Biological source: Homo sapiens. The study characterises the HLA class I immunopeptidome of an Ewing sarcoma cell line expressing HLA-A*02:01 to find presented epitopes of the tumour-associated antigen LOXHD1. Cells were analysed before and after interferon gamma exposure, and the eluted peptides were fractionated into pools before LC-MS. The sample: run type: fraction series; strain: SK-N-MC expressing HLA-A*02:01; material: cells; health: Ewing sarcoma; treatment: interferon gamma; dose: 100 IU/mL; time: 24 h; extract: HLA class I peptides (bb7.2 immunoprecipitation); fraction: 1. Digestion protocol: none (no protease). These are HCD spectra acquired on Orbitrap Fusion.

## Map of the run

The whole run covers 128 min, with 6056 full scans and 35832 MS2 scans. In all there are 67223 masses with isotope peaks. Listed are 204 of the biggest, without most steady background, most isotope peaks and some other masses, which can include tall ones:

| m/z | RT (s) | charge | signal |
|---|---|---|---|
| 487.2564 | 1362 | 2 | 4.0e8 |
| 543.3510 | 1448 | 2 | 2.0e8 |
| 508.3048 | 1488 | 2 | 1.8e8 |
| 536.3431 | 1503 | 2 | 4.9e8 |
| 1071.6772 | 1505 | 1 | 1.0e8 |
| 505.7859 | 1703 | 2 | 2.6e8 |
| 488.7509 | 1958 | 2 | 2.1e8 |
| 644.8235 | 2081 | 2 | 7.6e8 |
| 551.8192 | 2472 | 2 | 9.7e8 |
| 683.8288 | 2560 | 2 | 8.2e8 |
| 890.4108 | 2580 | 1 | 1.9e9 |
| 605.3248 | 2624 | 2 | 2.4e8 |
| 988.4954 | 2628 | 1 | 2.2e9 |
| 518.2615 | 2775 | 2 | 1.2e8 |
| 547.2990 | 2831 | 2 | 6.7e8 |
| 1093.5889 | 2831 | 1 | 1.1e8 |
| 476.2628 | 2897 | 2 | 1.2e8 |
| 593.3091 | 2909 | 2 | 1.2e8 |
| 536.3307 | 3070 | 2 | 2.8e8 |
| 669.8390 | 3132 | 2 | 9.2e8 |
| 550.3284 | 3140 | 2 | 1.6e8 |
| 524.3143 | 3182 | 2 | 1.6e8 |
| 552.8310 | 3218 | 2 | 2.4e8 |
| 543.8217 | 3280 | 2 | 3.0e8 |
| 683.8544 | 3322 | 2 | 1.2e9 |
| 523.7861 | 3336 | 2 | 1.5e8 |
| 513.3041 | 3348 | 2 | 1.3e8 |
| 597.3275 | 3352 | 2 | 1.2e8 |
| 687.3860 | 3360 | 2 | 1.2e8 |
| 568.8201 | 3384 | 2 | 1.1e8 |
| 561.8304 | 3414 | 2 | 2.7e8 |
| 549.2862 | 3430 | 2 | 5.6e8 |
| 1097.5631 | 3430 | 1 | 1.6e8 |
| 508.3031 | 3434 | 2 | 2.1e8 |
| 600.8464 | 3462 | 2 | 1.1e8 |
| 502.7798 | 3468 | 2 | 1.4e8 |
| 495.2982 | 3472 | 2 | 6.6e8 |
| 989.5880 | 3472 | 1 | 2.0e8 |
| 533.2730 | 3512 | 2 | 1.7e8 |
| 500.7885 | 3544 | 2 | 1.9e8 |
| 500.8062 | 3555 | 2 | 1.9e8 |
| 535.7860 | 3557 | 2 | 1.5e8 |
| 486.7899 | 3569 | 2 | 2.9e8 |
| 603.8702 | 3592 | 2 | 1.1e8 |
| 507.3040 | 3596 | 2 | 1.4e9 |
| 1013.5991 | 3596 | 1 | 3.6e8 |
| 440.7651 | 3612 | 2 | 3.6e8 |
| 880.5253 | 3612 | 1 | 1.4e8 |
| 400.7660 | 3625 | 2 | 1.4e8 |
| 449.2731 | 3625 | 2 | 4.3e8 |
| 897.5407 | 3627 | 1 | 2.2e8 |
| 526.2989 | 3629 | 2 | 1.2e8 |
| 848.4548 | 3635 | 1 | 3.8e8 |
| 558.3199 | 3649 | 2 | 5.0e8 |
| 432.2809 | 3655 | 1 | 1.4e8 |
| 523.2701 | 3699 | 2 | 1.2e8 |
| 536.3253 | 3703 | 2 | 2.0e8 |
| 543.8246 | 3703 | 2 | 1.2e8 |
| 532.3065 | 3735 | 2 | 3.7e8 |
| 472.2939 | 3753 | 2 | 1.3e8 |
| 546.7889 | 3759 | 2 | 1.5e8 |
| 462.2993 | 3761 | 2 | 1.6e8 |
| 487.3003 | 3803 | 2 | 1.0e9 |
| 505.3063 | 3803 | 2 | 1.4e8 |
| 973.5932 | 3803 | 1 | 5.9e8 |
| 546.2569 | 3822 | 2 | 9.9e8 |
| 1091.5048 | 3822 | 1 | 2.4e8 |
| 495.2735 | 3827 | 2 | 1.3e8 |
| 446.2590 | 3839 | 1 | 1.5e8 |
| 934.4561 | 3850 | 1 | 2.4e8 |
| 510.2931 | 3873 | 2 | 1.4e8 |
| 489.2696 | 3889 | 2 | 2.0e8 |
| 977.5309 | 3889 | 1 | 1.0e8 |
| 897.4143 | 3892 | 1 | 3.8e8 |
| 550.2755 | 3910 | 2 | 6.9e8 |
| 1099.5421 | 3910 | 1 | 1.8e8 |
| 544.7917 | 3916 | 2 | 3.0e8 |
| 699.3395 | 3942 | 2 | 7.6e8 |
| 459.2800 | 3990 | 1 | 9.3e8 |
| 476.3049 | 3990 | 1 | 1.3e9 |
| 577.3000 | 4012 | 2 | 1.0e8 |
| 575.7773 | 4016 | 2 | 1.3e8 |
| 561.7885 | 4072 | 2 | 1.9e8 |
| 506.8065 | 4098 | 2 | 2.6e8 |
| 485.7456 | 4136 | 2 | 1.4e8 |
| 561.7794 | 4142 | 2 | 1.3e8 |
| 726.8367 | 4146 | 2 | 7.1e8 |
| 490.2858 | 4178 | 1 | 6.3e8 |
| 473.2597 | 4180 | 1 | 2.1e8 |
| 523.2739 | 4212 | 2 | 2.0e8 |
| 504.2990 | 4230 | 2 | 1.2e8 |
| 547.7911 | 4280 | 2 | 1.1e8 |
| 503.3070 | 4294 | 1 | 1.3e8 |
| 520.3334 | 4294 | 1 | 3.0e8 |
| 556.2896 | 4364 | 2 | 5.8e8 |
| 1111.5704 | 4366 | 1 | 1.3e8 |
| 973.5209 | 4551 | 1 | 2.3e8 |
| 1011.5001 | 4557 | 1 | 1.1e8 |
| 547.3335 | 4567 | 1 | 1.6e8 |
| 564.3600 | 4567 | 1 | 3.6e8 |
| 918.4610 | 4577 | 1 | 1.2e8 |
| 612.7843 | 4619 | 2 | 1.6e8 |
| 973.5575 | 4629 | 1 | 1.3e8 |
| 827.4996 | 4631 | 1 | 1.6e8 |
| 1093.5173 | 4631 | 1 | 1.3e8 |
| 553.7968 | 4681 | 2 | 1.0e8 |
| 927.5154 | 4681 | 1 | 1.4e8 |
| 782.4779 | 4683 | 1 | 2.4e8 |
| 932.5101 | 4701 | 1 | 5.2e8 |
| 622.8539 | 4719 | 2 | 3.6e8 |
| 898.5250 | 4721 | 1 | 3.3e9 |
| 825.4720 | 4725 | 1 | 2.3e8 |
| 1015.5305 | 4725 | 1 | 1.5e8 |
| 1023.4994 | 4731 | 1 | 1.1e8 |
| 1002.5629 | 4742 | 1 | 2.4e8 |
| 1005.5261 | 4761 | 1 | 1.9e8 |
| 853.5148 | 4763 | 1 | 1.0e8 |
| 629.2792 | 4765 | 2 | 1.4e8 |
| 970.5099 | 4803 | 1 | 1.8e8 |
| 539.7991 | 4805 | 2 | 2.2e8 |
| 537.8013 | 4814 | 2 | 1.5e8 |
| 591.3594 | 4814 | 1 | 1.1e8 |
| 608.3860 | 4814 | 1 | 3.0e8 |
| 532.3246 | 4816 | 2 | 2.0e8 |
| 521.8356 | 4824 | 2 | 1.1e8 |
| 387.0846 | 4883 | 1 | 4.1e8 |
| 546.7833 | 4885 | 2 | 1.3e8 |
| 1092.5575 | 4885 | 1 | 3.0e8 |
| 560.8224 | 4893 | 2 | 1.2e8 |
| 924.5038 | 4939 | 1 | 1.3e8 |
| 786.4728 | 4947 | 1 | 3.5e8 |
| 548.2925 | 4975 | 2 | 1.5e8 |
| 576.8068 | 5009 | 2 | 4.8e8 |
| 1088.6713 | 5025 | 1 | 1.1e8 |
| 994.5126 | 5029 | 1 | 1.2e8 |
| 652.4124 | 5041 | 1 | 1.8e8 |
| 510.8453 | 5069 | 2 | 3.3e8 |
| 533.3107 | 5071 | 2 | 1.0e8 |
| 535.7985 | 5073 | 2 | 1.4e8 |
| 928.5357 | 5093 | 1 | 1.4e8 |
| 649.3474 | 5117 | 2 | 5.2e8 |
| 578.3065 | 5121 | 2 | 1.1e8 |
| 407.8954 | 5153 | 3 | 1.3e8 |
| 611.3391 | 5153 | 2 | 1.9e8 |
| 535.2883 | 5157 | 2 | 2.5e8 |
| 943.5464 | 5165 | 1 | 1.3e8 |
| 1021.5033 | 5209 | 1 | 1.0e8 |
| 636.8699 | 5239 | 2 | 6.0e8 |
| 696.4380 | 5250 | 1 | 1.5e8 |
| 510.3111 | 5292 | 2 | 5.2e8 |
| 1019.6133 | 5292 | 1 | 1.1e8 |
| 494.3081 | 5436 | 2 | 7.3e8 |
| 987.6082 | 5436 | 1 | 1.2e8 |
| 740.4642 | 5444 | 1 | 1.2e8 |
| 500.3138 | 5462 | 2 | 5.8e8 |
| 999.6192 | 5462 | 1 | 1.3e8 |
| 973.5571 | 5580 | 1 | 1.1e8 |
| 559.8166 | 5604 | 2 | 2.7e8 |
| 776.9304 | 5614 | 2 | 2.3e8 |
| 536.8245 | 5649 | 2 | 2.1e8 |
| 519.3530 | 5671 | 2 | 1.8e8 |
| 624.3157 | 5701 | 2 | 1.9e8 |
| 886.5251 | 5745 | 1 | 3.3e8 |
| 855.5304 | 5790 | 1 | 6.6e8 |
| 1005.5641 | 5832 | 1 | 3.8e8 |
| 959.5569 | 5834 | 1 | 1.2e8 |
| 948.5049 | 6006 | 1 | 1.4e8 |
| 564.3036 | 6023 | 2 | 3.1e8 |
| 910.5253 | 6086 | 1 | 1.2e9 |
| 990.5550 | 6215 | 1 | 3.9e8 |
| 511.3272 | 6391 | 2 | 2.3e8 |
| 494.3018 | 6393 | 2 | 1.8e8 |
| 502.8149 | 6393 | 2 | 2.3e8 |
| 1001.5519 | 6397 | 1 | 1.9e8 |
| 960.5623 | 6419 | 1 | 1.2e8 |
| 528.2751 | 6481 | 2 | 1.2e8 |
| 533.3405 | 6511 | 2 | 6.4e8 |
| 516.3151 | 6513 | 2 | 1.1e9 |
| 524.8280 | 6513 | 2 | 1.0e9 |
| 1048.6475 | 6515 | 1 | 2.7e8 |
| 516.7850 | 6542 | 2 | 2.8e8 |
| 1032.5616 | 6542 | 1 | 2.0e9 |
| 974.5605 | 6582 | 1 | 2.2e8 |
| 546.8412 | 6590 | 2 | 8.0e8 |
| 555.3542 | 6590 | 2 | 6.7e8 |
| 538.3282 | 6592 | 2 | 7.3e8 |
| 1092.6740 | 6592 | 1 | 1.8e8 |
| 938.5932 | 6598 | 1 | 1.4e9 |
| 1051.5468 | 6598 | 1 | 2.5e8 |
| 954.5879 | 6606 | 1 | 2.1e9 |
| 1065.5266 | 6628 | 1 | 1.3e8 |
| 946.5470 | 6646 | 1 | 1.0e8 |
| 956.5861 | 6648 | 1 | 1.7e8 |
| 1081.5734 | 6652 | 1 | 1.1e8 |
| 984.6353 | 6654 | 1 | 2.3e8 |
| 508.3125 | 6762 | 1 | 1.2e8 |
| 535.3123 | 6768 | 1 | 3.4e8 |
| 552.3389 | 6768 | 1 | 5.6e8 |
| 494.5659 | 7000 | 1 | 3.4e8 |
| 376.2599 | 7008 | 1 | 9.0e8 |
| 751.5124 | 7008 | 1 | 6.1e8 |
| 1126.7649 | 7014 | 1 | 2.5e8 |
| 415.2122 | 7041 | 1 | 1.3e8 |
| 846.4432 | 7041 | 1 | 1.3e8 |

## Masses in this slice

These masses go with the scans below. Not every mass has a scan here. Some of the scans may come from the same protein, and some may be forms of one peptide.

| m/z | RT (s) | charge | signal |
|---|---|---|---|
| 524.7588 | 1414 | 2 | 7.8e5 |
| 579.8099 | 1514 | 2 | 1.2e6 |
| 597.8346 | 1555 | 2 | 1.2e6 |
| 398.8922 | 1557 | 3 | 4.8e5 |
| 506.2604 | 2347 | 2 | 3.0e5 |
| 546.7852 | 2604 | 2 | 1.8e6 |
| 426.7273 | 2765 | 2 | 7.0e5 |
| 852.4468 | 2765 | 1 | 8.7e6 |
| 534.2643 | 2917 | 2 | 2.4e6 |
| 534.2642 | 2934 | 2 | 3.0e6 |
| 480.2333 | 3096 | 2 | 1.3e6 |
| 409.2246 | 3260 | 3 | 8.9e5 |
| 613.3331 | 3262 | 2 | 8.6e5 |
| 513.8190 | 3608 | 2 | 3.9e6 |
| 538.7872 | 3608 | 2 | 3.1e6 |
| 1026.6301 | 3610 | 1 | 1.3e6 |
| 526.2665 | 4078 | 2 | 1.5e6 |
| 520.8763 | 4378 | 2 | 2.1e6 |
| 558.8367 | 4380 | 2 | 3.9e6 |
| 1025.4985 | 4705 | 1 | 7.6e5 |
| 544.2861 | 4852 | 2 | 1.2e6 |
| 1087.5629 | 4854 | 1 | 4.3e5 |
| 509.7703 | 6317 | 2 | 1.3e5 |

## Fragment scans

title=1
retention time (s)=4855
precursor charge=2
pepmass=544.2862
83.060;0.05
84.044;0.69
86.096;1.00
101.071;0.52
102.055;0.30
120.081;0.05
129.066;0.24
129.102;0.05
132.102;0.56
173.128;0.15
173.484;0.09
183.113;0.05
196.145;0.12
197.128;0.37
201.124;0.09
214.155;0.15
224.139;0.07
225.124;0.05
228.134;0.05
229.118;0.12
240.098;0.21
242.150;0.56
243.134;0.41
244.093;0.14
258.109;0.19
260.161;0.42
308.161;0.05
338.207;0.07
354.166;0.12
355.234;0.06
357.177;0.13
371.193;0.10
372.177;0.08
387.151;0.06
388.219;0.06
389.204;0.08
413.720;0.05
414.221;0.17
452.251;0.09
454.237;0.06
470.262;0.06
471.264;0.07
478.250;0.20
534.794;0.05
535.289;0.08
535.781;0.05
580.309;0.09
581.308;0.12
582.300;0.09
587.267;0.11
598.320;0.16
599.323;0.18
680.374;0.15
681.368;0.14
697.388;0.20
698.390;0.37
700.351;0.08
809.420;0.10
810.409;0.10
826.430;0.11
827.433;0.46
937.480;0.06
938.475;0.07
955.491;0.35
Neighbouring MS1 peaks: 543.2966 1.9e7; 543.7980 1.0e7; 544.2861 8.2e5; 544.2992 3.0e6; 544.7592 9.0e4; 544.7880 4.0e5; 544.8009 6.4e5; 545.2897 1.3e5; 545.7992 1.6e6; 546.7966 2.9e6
Putative peptide: EQESIIQQL
Probability: 0.85
Other contenders: SIQEELQQL 0.05
Another sequence also explains some of the peaks.
Ions assigned under the best match: Imm-E-18 (84.044), Imm-L/I (86.096), Imm-Q (101.071), a1 (102.055), y1 (132.102), b2-18 (240.098), y2-17 (243.134), b2 (258.109), y2 (260.161), y3-17 (371.193), b3 (387.151), y3 (388.219), b5 (587.267), b6 (700.351)
Looks chimeric with: QLLDQVEQI [z=2] - b2 (242.150), b3 (355.234), y3 (389.204), b4 (470.262), b5 (598.320), b6 (697.388), b7 (826.430)

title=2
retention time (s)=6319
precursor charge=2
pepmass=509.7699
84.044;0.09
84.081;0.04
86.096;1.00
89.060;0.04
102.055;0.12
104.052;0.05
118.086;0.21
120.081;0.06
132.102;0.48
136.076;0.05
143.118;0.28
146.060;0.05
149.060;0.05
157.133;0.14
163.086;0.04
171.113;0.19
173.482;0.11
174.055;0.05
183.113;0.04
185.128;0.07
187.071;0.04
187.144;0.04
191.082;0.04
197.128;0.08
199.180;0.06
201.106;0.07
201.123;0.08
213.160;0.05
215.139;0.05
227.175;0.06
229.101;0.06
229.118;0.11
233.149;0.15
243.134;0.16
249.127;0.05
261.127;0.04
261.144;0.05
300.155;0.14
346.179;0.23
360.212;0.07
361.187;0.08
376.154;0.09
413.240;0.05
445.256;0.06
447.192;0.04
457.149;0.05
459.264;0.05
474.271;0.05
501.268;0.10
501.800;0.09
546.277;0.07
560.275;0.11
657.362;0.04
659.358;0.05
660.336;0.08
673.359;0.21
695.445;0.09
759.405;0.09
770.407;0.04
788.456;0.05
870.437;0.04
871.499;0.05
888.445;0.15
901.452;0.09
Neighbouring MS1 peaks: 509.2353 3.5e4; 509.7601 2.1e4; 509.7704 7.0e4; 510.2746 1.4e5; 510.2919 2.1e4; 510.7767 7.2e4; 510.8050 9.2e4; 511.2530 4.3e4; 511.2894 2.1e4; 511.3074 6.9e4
Putative peptide: ALDIM[Oxidation]IPMV
Probability: 0.99
Source protein: Mitogen-activated protein kinase kinase kinase 5 (MAP3K5, Q99683)
Ions assigned: Imm-L/I (86.096), Imm-M (104.052), y1 (118.086), a2 (157.133), b2 (185.128), y2 (249.127), b3 (300.155), y3 (346.179), int DIM[Oxidation] (376.154), b4 (413.240), y4 (459.264), b5 (560.275), b6 (673.359), b7 (770.407), b8 (901.452)

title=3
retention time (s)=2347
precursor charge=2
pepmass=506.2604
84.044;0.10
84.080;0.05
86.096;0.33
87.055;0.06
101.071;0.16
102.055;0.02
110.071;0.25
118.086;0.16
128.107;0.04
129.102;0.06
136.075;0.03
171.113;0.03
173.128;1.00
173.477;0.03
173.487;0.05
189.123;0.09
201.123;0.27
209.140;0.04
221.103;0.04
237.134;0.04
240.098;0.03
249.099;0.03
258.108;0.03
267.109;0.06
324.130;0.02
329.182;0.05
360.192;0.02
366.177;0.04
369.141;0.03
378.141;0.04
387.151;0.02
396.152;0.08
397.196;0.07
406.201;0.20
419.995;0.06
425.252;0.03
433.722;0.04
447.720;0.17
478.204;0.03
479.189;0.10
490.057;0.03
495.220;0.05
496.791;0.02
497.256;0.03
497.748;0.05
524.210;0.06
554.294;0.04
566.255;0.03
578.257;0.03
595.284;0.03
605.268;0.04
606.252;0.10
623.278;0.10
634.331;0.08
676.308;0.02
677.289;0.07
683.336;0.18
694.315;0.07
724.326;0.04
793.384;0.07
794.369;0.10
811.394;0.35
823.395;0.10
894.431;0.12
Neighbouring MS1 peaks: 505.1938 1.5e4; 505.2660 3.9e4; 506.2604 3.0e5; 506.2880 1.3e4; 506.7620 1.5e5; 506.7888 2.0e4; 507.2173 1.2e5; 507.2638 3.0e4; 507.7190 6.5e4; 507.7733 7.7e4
Putative peptide: SLQEEHVAV
Probability: 0.99
Source protein: Plectin (PLEC, Q15149)
Ions assigned: Imm-E-18 (84.044), Imm-L/I (86.096), Imm-Q (101.071), Imm-E (102.055), Imm-H (110.071), y1 (118.086), y2-18 (171.113), a2 (173.128), y2 (189.123), b2 (201.123), int HV-28 (209.140), int HV (237.134), int QE-18 (240.098), int EH-18 (249.099), int QE (258.108), int EH (267.109), b3 (329.182), int EHV (366.177), int QEE-18 (369.141), int EEH-18 (378.141), int QEE (387.151), int EEH (396.152), y7-18^2+ (397.196), y7^2+ (406.201), y4 (425.252), b8^2+ (447.720), int EEHV (495.220), precursor-18^2+ (497.256), precursor-17^2+ (497.748), int QEEH (524.210), y5 (554.294), y6 (683.336), b6 (724.326), y7-18 (793.384), y7-17 (794.369), y7 (811.394), b7 (823.395), b8 (894.431)

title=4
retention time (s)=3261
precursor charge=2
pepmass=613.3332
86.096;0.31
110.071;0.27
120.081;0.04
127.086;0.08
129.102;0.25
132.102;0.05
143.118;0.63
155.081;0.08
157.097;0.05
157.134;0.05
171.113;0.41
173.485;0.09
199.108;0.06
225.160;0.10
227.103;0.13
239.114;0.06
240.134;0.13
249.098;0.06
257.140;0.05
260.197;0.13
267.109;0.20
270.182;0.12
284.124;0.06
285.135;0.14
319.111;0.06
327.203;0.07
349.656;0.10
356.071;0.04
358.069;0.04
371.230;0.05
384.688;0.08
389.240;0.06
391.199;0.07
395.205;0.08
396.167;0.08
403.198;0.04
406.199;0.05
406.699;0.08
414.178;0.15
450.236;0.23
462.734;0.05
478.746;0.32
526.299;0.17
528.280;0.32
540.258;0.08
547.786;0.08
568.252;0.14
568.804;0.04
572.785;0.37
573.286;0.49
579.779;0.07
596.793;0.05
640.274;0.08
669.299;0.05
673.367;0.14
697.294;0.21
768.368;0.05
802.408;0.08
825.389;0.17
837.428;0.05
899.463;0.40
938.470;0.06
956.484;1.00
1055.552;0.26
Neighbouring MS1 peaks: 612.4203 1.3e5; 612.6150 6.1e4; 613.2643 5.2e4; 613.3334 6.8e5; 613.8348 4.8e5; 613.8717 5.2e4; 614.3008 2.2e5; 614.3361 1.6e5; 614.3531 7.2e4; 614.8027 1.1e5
Putative peptide: GLVGPEFHEKL
Probability: 0.99
Source protein: Plectin (PLEC, Q15149)
Ions assigned: Imm-L/I (86.096), Imm-H (110.071), Imm-F (120.081), int GP-28 (127.086), int VG-28 (129.102), y1 (132.102), a2 (143.118), int GP (155.081), int VG (157.097), b2 (171.113), int PE-28 (199.108), int PE (227.103), int HE-28 (239.114), int HE-18 (249.098), int FH-28 (257.140), y2 (260.197), int HE (267.109), b3 (270.182), int GPE (284.124), int FH (285.135), b4 (327.203), y3-18 (371.230), y3 (389.240), int HEK (395.205), int EFH-18 (396.167), int EFH (414.178), y7^2+ (450.236), y8^2+ (478.746), y4 (526.299), y9^2+ (528.280), b10^2+ (547.786), int PEFHE (640.274), y5 (673.367), int PEFHEK (768.368), y6 (802.408), b8 (837.428), y7 (899.463), y8-18 (938.470), y8 (956.484), y9 (1055.552)

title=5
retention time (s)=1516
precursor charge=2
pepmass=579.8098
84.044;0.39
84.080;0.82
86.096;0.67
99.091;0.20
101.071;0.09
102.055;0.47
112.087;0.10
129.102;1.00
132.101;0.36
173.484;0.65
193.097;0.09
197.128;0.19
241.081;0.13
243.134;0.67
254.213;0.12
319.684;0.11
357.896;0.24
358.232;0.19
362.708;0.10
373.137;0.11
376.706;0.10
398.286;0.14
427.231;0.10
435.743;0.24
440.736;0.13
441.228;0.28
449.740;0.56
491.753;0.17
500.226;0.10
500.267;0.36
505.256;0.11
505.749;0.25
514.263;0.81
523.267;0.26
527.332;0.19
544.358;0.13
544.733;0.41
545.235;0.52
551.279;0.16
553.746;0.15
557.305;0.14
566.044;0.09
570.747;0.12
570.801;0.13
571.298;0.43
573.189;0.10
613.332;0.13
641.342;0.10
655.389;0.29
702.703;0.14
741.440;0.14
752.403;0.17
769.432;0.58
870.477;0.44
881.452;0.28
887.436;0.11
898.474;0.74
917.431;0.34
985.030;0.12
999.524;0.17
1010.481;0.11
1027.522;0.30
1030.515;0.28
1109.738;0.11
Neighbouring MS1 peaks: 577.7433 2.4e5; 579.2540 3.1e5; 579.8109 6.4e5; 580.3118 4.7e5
Putative peptide: KIREQNEEL
Probability: 0.99
Source protein: RNA/RNP complex-1-interacting phosphatase (DUSP11, O75319)
Ions assigned: Imm-E-18 (84.044), Imm-K-17 (84.080), Imm-L/I (86.096), Imm-Q (101.071), Imm-E (102.055), Imm-R-17 (112.087), y1 (132.101), y2-18 (243.134), b5-17^2+ (319.684), int NEE (373.137), b6-17^2+ (376.706), b3 (398.286), b7-18^2+ (440.736), b7-17^2+ (441.228), b7^2+ (449.740), b8-18^2+ (505.256), b8-17^2+ (505.749), b8^2+ (514.263), b4 (527.332), precursor-18^2+ (570.801), precursor-17^2+ (571.298), b5 (655.389), a6 (741.440), b6-17 (752.403), b6 (769.432), a7 (870.477), b7-17 (881.452), b7 (898.474), y7 (917.431), a8 (999.524), b8-17 (1010.481), b8 (1027.522), y8 (1030.515)

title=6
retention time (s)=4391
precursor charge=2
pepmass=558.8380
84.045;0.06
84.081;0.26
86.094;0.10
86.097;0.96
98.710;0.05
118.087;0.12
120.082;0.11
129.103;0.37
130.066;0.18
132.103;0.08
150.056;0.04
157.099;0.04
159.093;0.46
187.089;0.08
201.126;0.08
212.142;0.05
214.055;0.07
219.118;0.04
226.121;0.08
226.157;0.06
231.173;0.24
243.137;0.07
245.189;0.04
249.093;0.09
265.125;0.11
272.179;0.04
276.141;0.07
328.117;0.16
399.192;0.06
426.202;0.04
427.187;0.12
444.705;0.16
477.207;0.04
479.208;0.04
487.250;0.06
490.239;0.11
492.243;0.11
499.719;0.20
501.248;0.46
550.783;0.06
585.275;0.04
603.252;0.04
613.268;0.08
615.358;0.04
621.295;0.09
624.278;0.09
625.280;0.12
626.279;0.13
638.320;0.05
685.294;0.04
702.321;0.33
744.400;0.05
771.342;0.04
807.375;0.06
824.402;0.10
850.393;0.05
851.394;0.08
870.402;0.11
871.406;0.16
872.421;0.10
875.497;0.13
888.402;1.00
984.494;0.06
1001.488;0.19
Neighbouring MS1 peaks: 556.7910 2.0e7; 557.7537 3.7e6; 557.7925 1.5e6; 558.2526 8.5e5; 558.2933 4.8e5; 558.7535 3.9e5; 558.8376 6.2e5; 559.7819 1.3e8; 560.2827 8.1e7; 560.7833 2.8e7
Putative peptide: KLEMLEKIL
Probability: 0.65
Other contenders: none of these 0.35
Source protein: ATP-dependent RNA helicase DHX58 (DHX58, Q96C10), if the peptide is right
Ions assigned: Imm-E-18 (84.045), Imm-K-17 (84.081), Imm-L/I (86.097), y1 (132.103), y2 (245.189), b5 (615.358), b6 (744.400), y7 (875.497)

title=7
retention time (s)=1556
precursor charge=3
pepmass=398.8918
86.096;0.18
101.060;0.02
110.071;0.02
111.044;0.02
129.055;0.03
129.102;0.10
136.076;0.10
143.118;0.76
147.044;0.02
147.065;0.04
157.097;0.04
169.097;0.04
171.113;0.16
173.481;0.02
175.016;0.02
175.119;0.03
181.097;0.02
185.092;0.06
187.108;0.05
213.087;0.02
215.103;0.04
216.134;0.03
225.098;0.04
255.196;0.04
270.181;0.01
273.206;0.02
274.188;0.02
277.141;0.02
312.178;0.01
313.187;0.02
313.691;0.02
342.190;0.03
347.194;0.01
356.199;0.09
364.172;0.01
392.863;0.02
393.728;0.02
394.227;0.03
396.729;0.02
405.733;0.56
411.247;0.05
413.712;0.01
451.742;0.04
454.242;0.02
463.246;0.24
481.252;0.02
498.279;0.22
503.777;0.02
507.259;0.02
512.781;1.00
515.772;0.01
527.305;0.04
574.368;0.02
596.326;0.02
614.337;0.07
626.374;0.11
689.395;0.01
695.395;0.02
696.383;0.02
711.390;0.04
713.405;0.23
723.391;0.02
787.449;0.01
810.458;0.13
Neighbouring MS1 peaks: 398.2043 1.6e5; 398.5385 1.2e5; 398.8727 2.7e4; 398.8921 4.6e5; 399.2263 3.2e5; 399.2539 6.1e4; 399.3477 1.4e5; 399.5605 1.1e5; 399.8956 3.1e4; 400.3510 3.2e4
Putative peptide: GIVDPSKSHRV
Probability: 0.99
Source protein: Plectin (PLEC, Q15149)
Ions assigned: Imm-L/I (86.096), Imm-H (110.071), a2 (143.118), int PS-28 (157.097), b2 (171.113), int PS (185.092), int VD-28 (187.108), int DP (213.087), int VD (215.103), int SK (216.134), int SH (225.098), b3 (270.181), y2 (274.188), int PSK (313.187), y5^2+ (313.691), y9^3+ (342.190), y7-18^2+ (396.729), y7^2+ (405.733), y3 (411.247), y8-18^2+ (454.242), y8^2+ (463.246), y4-17 (481.252), y4 (498.279), y9-18^2+ (503.777), y9^2+ (512.781), y5 (626.374), y6-18 (695.395), y6-17 (696.383), y6 (713.405), y7 (810.458)

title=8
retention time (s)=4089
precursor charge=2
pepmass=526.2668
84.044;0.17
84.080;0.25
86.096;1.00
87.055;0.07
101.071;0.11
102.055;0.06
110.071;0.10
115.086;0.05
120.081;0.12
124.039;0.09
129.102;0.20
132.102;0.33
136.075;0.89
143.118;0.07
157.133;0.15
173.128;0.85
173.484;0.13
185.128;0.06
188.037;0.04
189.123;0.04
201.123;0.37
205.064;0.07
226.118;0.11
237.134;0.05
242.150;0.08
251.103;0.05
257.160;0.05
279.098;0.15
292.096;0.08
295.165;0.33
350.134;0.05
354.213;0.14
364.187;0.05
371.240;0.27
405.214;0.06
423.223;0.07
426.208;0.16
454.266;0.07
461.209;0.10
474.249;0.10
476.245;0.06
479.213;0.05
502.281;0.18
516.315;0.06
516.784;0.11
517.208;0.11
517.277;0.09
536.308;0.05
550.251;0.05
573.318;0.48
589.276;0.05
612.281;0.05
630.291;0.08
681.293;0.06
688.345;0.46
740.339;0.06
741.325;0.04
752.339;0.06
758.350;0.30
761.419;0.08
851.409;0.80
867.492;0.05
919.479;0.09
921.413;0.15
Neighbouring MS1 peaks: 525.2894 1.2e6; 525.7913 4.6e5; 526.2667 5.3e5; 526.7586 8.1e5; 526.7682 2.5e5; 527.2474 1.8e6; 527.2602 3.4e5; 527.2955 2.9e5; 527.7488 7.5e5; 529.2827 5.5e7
Putative peptide: SLYDAMPRV
Probability: 0.99
Source protein: Plectin (PLEC, Q15149)
Ions assigned: Imm-L/I (86.096), Imm-Y (136.075), a2 (173.128), b2 (201.123), int YD-28 (251.103), y2-17 (257.160), int YD (279.098), int YDA (350.134), y3-17 (354.213), b3 (364.187), y3 (371.240), y7^2+ (426.208), b4 (479.213), y4 (502.281), b5 (550.251), y5 (573.318), b6 (681.293), y6 (688.345), y7 (851.409)
Looks chimeric with: GM[Oxidation]SPQLQYI [z=2] - y1 (132.102), b2 (205.064), b3 (292.096), y2 (295.165), y3 (423.223), b5 (517.208), y4 (536.308), b6 (630.291), b7 (758.350), y6 (761.419), b8 (921.413)

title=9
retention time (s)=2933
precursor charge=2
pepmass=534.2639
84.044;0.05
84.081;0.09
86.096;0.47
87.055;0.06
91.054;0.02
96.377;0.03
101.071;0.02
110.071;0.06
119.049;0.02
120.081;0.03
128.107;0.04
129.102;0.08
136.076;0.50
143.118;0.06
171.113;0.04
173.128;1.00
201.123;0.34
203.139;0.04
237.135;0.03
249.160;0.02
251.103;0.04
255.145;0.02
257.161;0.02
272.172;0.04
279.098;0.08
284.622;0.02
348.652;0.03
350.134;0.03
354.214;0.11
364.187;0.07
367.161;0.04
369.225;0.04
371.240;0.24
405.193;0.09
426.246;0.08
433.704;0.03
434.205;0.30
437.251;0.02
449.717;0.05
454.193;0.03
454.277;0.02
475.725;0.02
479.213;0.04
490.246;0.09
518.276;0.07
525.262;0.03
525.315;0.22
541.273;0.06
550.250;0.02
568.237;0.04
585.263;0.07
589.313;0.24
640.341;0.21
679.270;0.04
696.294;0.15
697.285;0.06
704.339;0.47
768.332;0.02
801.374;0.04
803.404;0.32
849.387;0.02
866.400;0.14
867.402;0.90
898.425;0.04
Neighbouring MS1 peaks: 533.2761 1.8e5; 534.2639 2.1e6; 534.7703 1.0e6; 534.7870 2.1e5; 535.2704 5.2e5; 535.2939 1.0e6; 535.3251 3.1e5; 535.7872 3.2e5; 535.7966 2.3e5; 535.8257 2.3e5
Relative to scan 8, this peptide measures about 15.99 Da heavier. Shared peaks include that scan's b2, b3, b4, b5 and y3. Moved by the same mass: that scan's b6 to 697.285, y4 to 518.276, y5 to 589.313, y6 to 704.339, y7 to 867.402.
Putative peptide: SLYDAM[Oxidation]PRV
Probability: 0.99
Source protein: Plectin (PLEC, Q15149)
Ions assigned: Imm-L/I (86.096), Imm-Y (136.076), a2 (173.128), b2 (201.123), int YD-28 (251.103), y2-17 (257.161), int YD (279.098), int YDA (350.134), y3-17 (354.214), b3 (364.187), y3 (371.240), y7^2+ (434.205), y4-64 (454.277), b8^2+ (475.725), b4 (479.213), y4 (518.276), precursor-18^2+ (525.262), y5-64 (525.315), b5 (550.250), y5 (589.313), y6-64 (640.341), b6-18 (679.270), b6 (697.285), y6 (704.339), y7-64 (803.404), y7-18 (849.387), y7 (867.402)

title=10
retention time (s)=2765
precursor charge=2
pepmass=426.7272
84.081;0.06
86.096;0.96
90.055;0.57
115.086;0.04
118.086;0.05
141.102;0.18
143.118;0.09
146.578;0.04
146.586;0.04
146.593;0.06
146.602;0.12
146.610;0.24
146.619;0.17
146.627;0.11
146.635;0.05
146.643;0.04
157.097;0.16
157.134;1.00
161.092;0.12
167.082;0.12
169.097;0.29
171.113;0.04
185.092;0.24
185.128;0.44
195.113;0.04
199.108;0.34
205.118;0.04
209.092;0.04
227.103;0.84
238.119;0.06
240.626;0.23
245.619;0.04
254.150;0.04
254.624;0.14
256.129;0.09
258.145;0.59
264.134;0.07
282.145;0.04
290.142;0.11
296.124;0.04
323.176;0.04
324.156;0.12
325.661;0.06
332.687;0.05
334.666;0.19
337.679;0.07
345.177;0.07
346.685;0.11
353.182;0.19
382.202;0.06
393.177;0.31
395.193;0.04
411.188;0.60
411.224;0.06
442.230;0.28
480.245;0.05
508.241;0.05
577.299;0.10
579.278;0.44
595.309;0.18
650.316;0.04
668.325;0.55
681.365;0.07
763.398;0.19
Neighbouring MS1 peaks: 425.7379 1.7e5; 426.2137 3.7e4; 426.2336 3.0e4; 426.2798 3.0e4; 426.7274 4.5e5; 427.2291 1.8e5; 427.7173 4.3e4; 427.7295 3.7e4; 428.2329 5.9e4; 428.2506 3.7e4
Putative peptide: ALPEPSPAA
Probability: 0.99
Source protein: Plectin (PLEC, Q15149)
Ions assigned: Imm-L/I (86.096), y1 (90.055), int PA-28 (141.102), int PS-28 (157.097), a2 (157.134), y2 (161.092), int PS-18 (167.082), int PA (169.097), int PS (185.092), b2 (185.128), int PE-28 (199.108), int PE-18 (209.092), int PE (227.103), int SPA-18 (238.119), int SPA (256.129), y3 (258.145), int PSP-18 (264.134), int PSP (282.145), int PEP (324.156), y4 (345.177), int PSPA (353.182), int PEPS (411.188), b4 (411.224), y5 (442.230), int PEPSP (508.241), b6-18 (577.299), int PEPSPA (579.278), b6 (595.309), y7-18 (650.316), y7 (668.325), b8 (763.398)

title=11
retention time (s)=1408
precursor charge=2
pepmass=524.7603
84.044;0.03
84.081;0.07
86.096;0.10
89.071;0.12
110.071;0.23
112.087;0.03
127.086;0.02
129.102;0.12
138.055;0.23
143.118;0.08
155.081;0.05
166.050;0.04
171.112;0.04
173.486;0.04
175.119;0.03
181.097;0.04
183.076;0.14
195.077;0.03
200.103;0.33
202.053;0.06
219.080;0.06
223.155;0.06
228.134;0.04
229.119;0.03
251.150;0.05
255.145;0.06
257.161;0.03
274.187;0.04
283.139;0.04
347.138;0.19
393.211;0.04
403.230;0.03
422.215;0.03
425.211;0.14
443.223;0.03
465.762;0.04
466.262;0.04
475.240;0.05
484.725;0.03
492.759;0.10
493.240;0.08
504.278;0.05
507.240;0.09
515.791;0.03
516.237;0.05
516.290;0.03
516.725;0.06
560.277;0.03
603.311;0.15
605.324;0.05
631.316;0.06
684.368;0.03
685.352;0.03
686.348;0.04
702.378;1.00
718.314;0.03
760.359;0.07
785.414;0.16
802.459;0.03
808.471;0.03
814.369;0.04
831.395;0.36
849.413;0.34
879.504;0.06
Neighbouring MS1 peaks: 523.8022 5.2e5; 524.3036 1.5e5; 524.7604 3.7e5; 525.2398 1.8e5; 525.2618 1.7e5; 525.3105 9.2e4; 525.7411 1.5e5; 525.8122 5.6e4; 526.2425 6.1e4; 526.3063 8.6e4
Putative peptide: AQM[Oxidation]PTTERV
Probability: 0.99
Source protein: Caspase-1 (CASP1, P29466)
Ions assigned: Imm-E-18 (84.044), Imm-R-17 (112.087), b2-17 (183.076), b2 (200.103), y2-17 (257.161), y2 (274.187), b3-64 (283.139), b3 (347.138), y7-64^2+ (393.211), y3 (403.230), y7^2+ (425.211), precursor-64^2+ (492.759), y4 (504.278), y5 (605.324), y6-18 (684.368), y6-17 (685.352), y6 (702.378), y7-64 (785.414), y7-18 (831.395), y7 (849.413)

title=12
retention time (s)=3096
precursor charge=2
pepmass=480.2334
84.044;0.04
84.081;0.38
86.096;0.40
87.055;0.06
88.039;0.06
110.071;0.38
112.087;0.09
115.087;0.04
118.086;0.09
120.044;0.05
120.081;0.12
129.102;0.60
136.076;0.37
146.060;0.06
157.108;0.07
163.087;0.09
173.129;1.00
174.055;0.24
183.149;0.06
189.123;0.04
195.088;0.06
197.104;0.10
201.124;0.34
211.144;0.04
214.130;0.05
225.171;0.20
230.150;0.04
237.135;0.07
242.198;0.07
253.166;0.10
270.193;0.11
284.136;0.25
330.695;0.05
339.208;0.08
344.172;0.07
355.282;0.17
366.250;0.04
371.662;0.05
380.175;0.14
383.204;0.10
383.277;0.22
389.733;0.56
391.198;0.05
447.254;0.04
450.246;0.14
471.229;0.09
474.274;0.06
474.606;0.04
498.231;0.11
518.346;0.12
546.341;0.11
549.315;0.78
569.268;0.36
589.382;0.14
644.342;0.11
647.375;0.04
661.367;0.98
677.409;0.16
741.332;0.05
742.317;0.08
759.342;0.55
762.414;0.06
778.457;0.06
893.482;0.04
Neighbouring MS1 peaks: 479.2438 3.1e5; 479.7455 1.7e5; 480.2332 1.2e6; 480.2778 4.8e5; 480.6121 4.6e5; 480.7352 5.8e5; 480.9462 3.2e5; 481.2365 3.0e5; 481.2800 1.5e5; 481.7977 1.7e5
Putative peptide: not identified
Seems to contain ions of: RLIYDTKGRFAV [z=3] - y1 (118.086), y2 (189.123), b2 (270.193), b3 (383.277), b4 (546.341), y5 (549.315), b5 (661.367), y6 (677.409), b6 (762.414), y7 (778.457), y8 (893.482)

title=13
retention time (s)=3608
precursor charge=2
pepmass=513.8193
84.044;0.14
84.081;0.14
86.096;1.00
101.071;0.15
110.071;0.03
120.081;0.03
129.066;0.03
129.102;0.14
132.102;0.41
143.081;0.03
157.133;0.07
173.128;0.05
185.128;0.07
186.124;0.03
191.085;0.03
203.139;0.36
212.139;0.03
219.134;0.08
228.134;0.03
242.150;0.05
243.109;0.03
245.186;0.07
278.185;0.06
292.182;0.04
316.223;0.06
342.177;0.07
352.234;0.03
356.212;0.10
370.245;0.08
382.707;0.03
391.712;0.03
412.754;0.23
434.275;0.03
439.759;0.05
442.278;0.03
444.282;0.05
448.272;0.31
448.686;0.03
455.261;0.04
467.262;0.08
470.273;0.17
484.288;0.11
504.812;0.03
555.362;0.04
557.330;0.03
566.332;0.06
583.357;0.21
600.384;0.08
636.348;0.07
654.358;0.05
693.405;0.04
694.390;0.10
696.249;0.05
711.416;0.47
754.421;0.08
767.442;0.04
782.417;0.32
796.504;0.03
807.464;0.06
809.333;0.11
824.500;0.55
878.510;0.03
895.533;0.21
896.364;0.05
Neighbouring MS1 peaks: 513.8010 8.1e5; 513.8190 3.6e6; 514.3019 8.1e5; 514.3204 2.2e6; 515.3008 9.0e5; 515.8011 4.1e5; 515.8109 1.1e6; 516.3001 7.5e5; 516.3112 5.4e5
Putative peptide: KLQNVQIAL
Probability: 0.99
Source protein: Plectin (PLEC, Q15149)
Ions assigned: Imm-Q-17 (84.044), Imm-K-17 (84.081), Imm-L/I (86.096), Imm-Q (101.071), y1 (132.102), y2-18 (185.128), y2 (203.139), int VQ (228.134), int LQ (242.150), int QN (243.109), b5^2+ (292.182), y3 (316.223), int QNV (342.177), b3-18 (352.234), b6^2+ (356.212), b3 (370.245), b7^2+ (412.754), b8-17^2+ (439.759), y4 (444.282), b8^2+ (448.272), int LQNV (455.261), b4-17 (467.262), b4 (484.288), precursor-18^2+ (504.812), a5 (555.362), b5-17 (566.332), b5 (583.357), b6-18 (693.405), b6-17 (694.390), b6 (711.416), a7 (796.504), b7 (824.500), b8-17 (878.510), b8 (895.533)
Looks chimeric with: RLAEPSQLL [z=2] - y2 (245.186), b4 (470.273), y5 (557.330), b6 (654.358), b7 (782.417)

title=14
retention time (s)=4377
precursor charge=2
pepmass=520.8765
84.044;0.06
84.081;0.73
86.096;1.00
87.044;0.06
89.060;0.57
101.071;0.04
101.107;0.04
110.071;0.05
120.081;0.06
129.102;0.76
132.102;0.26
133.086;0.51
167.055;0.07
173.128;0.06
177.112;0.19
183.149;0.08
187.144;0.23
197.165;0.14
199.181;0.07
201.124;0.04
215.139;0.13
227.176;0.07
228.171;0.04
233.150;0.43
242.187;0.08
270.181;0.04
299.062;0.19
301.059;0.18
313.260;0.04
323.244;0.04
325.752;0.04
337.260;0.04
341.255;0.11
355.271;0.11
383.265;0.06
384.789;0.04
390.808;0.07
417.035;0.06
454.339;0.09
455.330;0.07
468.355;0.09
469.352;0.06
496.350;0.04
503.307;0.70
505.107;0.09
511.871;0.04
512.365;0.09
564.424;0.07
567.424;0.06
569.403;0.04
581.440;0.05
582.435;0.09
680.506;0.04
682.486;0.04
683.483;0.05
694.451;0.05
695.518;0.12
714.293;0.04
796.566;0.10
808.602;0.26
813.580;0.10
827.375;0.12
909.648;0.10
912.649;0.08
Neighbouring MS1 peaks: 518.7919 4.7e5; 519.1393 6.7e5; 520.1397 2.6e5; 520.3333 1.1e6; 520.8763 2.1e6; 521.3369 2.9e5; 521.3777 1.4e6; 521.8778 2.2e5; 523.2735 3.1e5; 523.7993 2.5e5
Putative peptide: KVIKILITI
Probability: 0.99
Source protein: Plectin (PLEC, Q15149)
Ions assigned: Imm-K-17 (84.081), Imm-L/I (86.096), a1 (101.107), y1 (132.102), y2-18 (215.139), b2 (228.171), y2 (233.150), a3 (313.260), b3-18 (323.244), b3 (341.255), int IKI (355.271), int VIKI (454.339), b8^2+ (455.330), int IKIL (468.355), b4 (469.352), precursor-18^2+ (511.871), precursor-17^2+ (512.365), b5-18 (564.424), b5 (582.435), y6-18 (682.486), b6 (695.518), b7 (808.602), y7 (813.580), b8 (909.648), y8 (912.649)

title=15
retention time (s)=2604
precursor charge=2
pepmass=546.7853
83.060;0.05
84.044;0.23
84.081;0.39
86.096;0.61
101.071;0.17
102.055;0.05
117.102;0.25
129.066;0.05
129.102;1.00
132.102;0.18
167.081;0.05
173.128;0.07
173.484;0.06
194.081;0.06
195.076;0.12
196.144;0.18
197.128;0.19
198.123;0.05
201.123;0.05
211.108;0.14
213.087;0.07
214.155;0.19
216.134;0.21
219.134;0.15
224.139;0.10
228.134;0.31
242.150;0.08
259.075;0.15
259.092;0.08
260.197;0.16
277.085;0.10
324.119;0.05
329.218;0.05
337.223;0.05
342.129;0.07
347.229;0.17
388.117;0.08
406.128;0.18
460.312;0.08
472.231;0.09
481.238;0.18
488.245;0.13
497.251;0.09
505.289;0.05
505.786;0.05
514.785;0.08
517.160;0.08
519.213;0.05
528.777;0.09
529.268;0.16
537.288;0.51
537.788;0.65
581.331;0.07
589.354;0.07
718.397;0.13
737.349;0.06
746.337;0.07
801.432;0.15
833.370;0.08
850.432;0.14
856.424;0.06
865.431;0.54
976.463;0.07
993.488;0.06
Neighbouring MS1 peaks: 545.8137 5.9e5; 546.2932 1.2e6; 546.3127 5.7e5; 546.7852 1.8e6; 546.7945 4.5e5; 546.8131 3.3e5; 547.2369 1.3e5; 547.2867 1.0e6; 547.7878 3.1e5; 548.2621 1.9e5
Putative peptide: VQM[Oxidation]EELSKL
Probability: 0.99
Source protein: Plectin (PLEC, Q15149)
Ions assigned: Imm-E-18 (84.044), Imm-K-17 (84.081), Imm-L/I (86.096), Imm-Q (101.071), Imm-E (102.055), y1 (132.102), b2-17 (211.108), b2 (228.134), y2 (260.197), y3-18 (329.218), y3 (347.229), int M[Oxidation]EE-18 (388.117), int M[Oxidation]EE (406.128), y4 (460.312), b8-18^2+ (472.231), b8^2+ (481.238), y8-18^2+ (488.245), y8^2+ (497.251), precursor-64^2+ (514.785), int M[Oxidation]EEL (519.213), y5 (589.354), y6 (718.397), b6 (746.337), y7-64 (801.432), b7 (833.370), y7 (865.431), y8-17 (976.463), y8 (993.488)

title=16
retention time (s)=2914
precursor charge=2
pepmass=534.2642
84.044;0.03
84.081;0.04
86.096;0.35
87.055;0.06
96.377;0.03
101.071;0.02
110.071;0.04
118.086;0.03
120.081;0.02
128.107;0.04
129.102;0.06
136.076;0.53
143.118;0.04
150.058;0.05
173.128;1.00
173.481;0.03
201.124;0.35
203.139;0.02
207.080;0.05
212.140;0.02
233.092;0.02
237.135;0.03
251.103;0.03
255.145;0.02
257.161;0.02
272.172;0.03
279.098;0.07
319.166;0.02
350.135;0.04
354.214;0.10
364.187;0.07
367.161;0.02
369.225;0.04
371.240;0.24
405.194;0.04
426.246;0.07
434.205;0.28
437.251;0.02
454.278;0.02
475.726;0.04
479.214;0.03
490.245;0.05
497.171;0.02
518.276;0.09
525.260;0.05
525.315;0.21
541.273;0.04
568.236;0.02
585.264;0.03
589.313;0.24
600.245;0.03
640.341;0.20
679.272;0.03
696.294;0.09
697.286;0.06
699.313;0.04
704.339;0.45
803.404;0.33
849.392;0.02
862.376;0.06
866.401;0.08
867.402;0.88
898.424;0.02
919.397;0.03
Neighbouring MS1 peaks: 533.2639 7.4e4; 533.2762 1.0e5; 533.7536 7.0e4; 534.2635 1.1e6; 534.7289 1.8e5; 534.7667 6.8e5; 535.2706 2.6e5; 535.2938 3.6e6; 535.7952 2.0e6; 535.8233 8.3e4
The same precursor as scan 9 and at about the same time. The peaks in common include that scan's b6, b8^2+, y3, y4, y5, y6, y7 and y7^2+.
Putative peptide: SLYDAM[Oxidation]PRV
Probability: 0.99
Source protein: Plectin (PLEC, Q15149)
Ions assigned: Imm-L/I (86.096), y1 (118.086), Imm-Y (136.076), a2 (173.128), b2 (201.124), int YD-28 (251.103), y2-17 (257.161), int YD (279.098), int YDA (350.135), y3-17 (354.214), b3 (364.187), y3 (371.240), y7^2+ (434.205), y4-64 (454.278), b8^2+ (475.726), b4 (479.214), int YDAM[Oxidation] (497.171), y4 (518.276), precursor-18^2+ (525.260), y5-64 (525.315), y5 (589.313), y6-64 (640.341), b6-18 (679.272), b6 (697.286), y6 (704.339), y7-64 (803.404), y7-18 (849.392), y7 (867.402)

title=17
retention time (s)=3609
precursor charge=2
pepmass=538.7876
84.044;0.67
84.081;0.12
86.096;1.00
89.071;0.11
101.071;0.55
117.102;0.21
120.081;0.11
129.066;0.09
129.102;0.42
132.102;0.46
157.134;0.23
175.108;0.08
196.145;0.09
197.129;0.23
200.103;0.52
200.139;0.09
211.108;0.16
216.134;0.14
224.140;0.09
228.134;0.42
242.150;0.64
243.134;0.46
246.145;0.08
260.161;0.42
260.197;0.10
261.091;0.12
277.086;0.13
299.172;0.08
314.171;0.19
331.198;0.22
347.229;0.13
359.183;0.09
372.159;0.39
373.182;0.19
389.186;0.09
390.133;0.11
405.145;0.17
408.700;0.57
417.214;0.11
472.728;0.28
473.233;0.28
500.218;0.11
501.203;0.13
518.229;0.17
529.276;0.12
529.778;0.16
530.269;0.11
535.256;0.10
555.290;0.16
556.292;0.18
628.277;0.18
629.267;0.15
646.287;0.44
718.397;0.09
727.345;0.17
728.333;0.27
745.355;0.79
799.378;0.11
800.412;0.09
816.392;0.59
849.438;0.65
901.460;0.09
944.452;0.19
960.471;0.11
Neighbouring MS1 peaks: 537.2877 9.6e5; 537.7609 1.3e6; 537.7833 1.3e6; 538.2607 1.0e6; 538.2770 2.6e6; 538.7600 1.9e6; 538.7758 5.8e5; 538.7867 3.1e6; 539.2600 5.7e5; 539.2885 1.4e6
Against scan 15, this peptide measures about 16.00 Da lighter. Recurring here: that scan's b2, y1, y2, y3 and y6. Moved by the same mass: that scan's y7 to 849.438.
Putative peptide: VQMEELSKL
Probability: 0.99
Source protein: Plectin (PLEC, Q15149)
Ions assigned: Imm-E-18 (84.044), Imm-K-17 (84.081), Imm-L/I (86.096), Imm-Q (101.071), y1 (132.102), a2 (200.139), b2-17 (211.108), b2 (228.134), y2 (260.197), y3 (347.229), int MEE (390.133), precursor-18^2+ (529.778), precursor-17^2+ (530.269), y6 (718.397), y7 (849.438), y8-17 (960.471)

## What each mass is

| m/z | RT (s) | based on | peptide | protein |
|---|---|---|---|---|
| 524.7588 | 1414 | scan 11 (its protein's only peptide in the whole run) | AQM[Oxidation]PTTERV | CASP1 (rests on one peptide) |
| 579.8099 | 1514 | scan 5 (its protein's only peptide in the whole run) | KIREQNEEL | DUSP11 (rests on one peptide) |
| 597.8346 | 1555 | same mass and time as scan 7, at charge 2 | GIVDPSKSHRV | PLEC |
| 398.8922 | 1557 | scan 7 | GIVDPSKSHRV | PLEC |
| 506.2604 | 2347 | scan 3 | SLQEEHVAV | PLEC |
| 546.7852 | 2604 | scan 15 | VQM[Oxidation]EELSKL | PLEC |
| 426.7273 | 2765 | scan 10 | ALPEPSPAA | PLEC |
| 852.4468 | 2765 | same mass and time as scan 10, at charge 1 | ALPEPSPAA | PLEC |
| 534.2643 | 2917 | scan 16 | SLYDAM[Oxidation]PRV | PLEC |
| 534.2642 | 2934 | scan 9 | SLYDAM[Oxidation]PRV | PLEC |
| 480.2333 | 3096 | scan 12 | no label | - |
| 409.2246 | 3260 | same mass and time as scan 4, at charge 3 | GLVGPEFHEKL | PLEC |
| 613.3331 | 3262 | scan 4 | GLVGPEFHEKL | PLEC |
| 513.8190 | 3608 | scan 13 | KLQNVQIAL | PLEC |
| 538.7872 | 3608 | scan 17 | VQMEELSKL | PLEC |
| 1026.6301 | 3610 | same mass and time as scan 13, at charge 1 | KLQNVQIAL | PLEC |
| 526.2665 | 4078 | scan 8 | SLYDAMPRV | PLEC |
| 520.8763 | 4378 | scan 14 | KVIKILITI | PLEC |
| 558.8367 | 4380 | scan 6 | KLEMLEKIL (uncertain) | DHX58, if the peptide is right |
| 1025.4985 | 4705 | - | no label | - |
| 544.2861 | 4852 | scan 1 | EQESIIQQL | - |
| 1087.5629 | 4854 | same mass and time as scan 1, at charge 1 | EQESIIQQL | - |
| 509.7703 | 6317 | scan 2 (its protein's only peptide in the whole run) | ALDIM[Oxidation]IPMV | MAP3K5 (rests on one peptide) |

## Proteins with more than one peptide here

- Scans 3, 4, 7, 8, 9, 10, 13, 14, 15, 16 and 17: 8 peptides of Plectin (PLEC, Q15149). These scans cover residues 236-244, 394-402, 1189-1197, 1732-1740, 2372-2380, 3222-3232, 3279-3289 and 3420-3428 of its 4684 residues.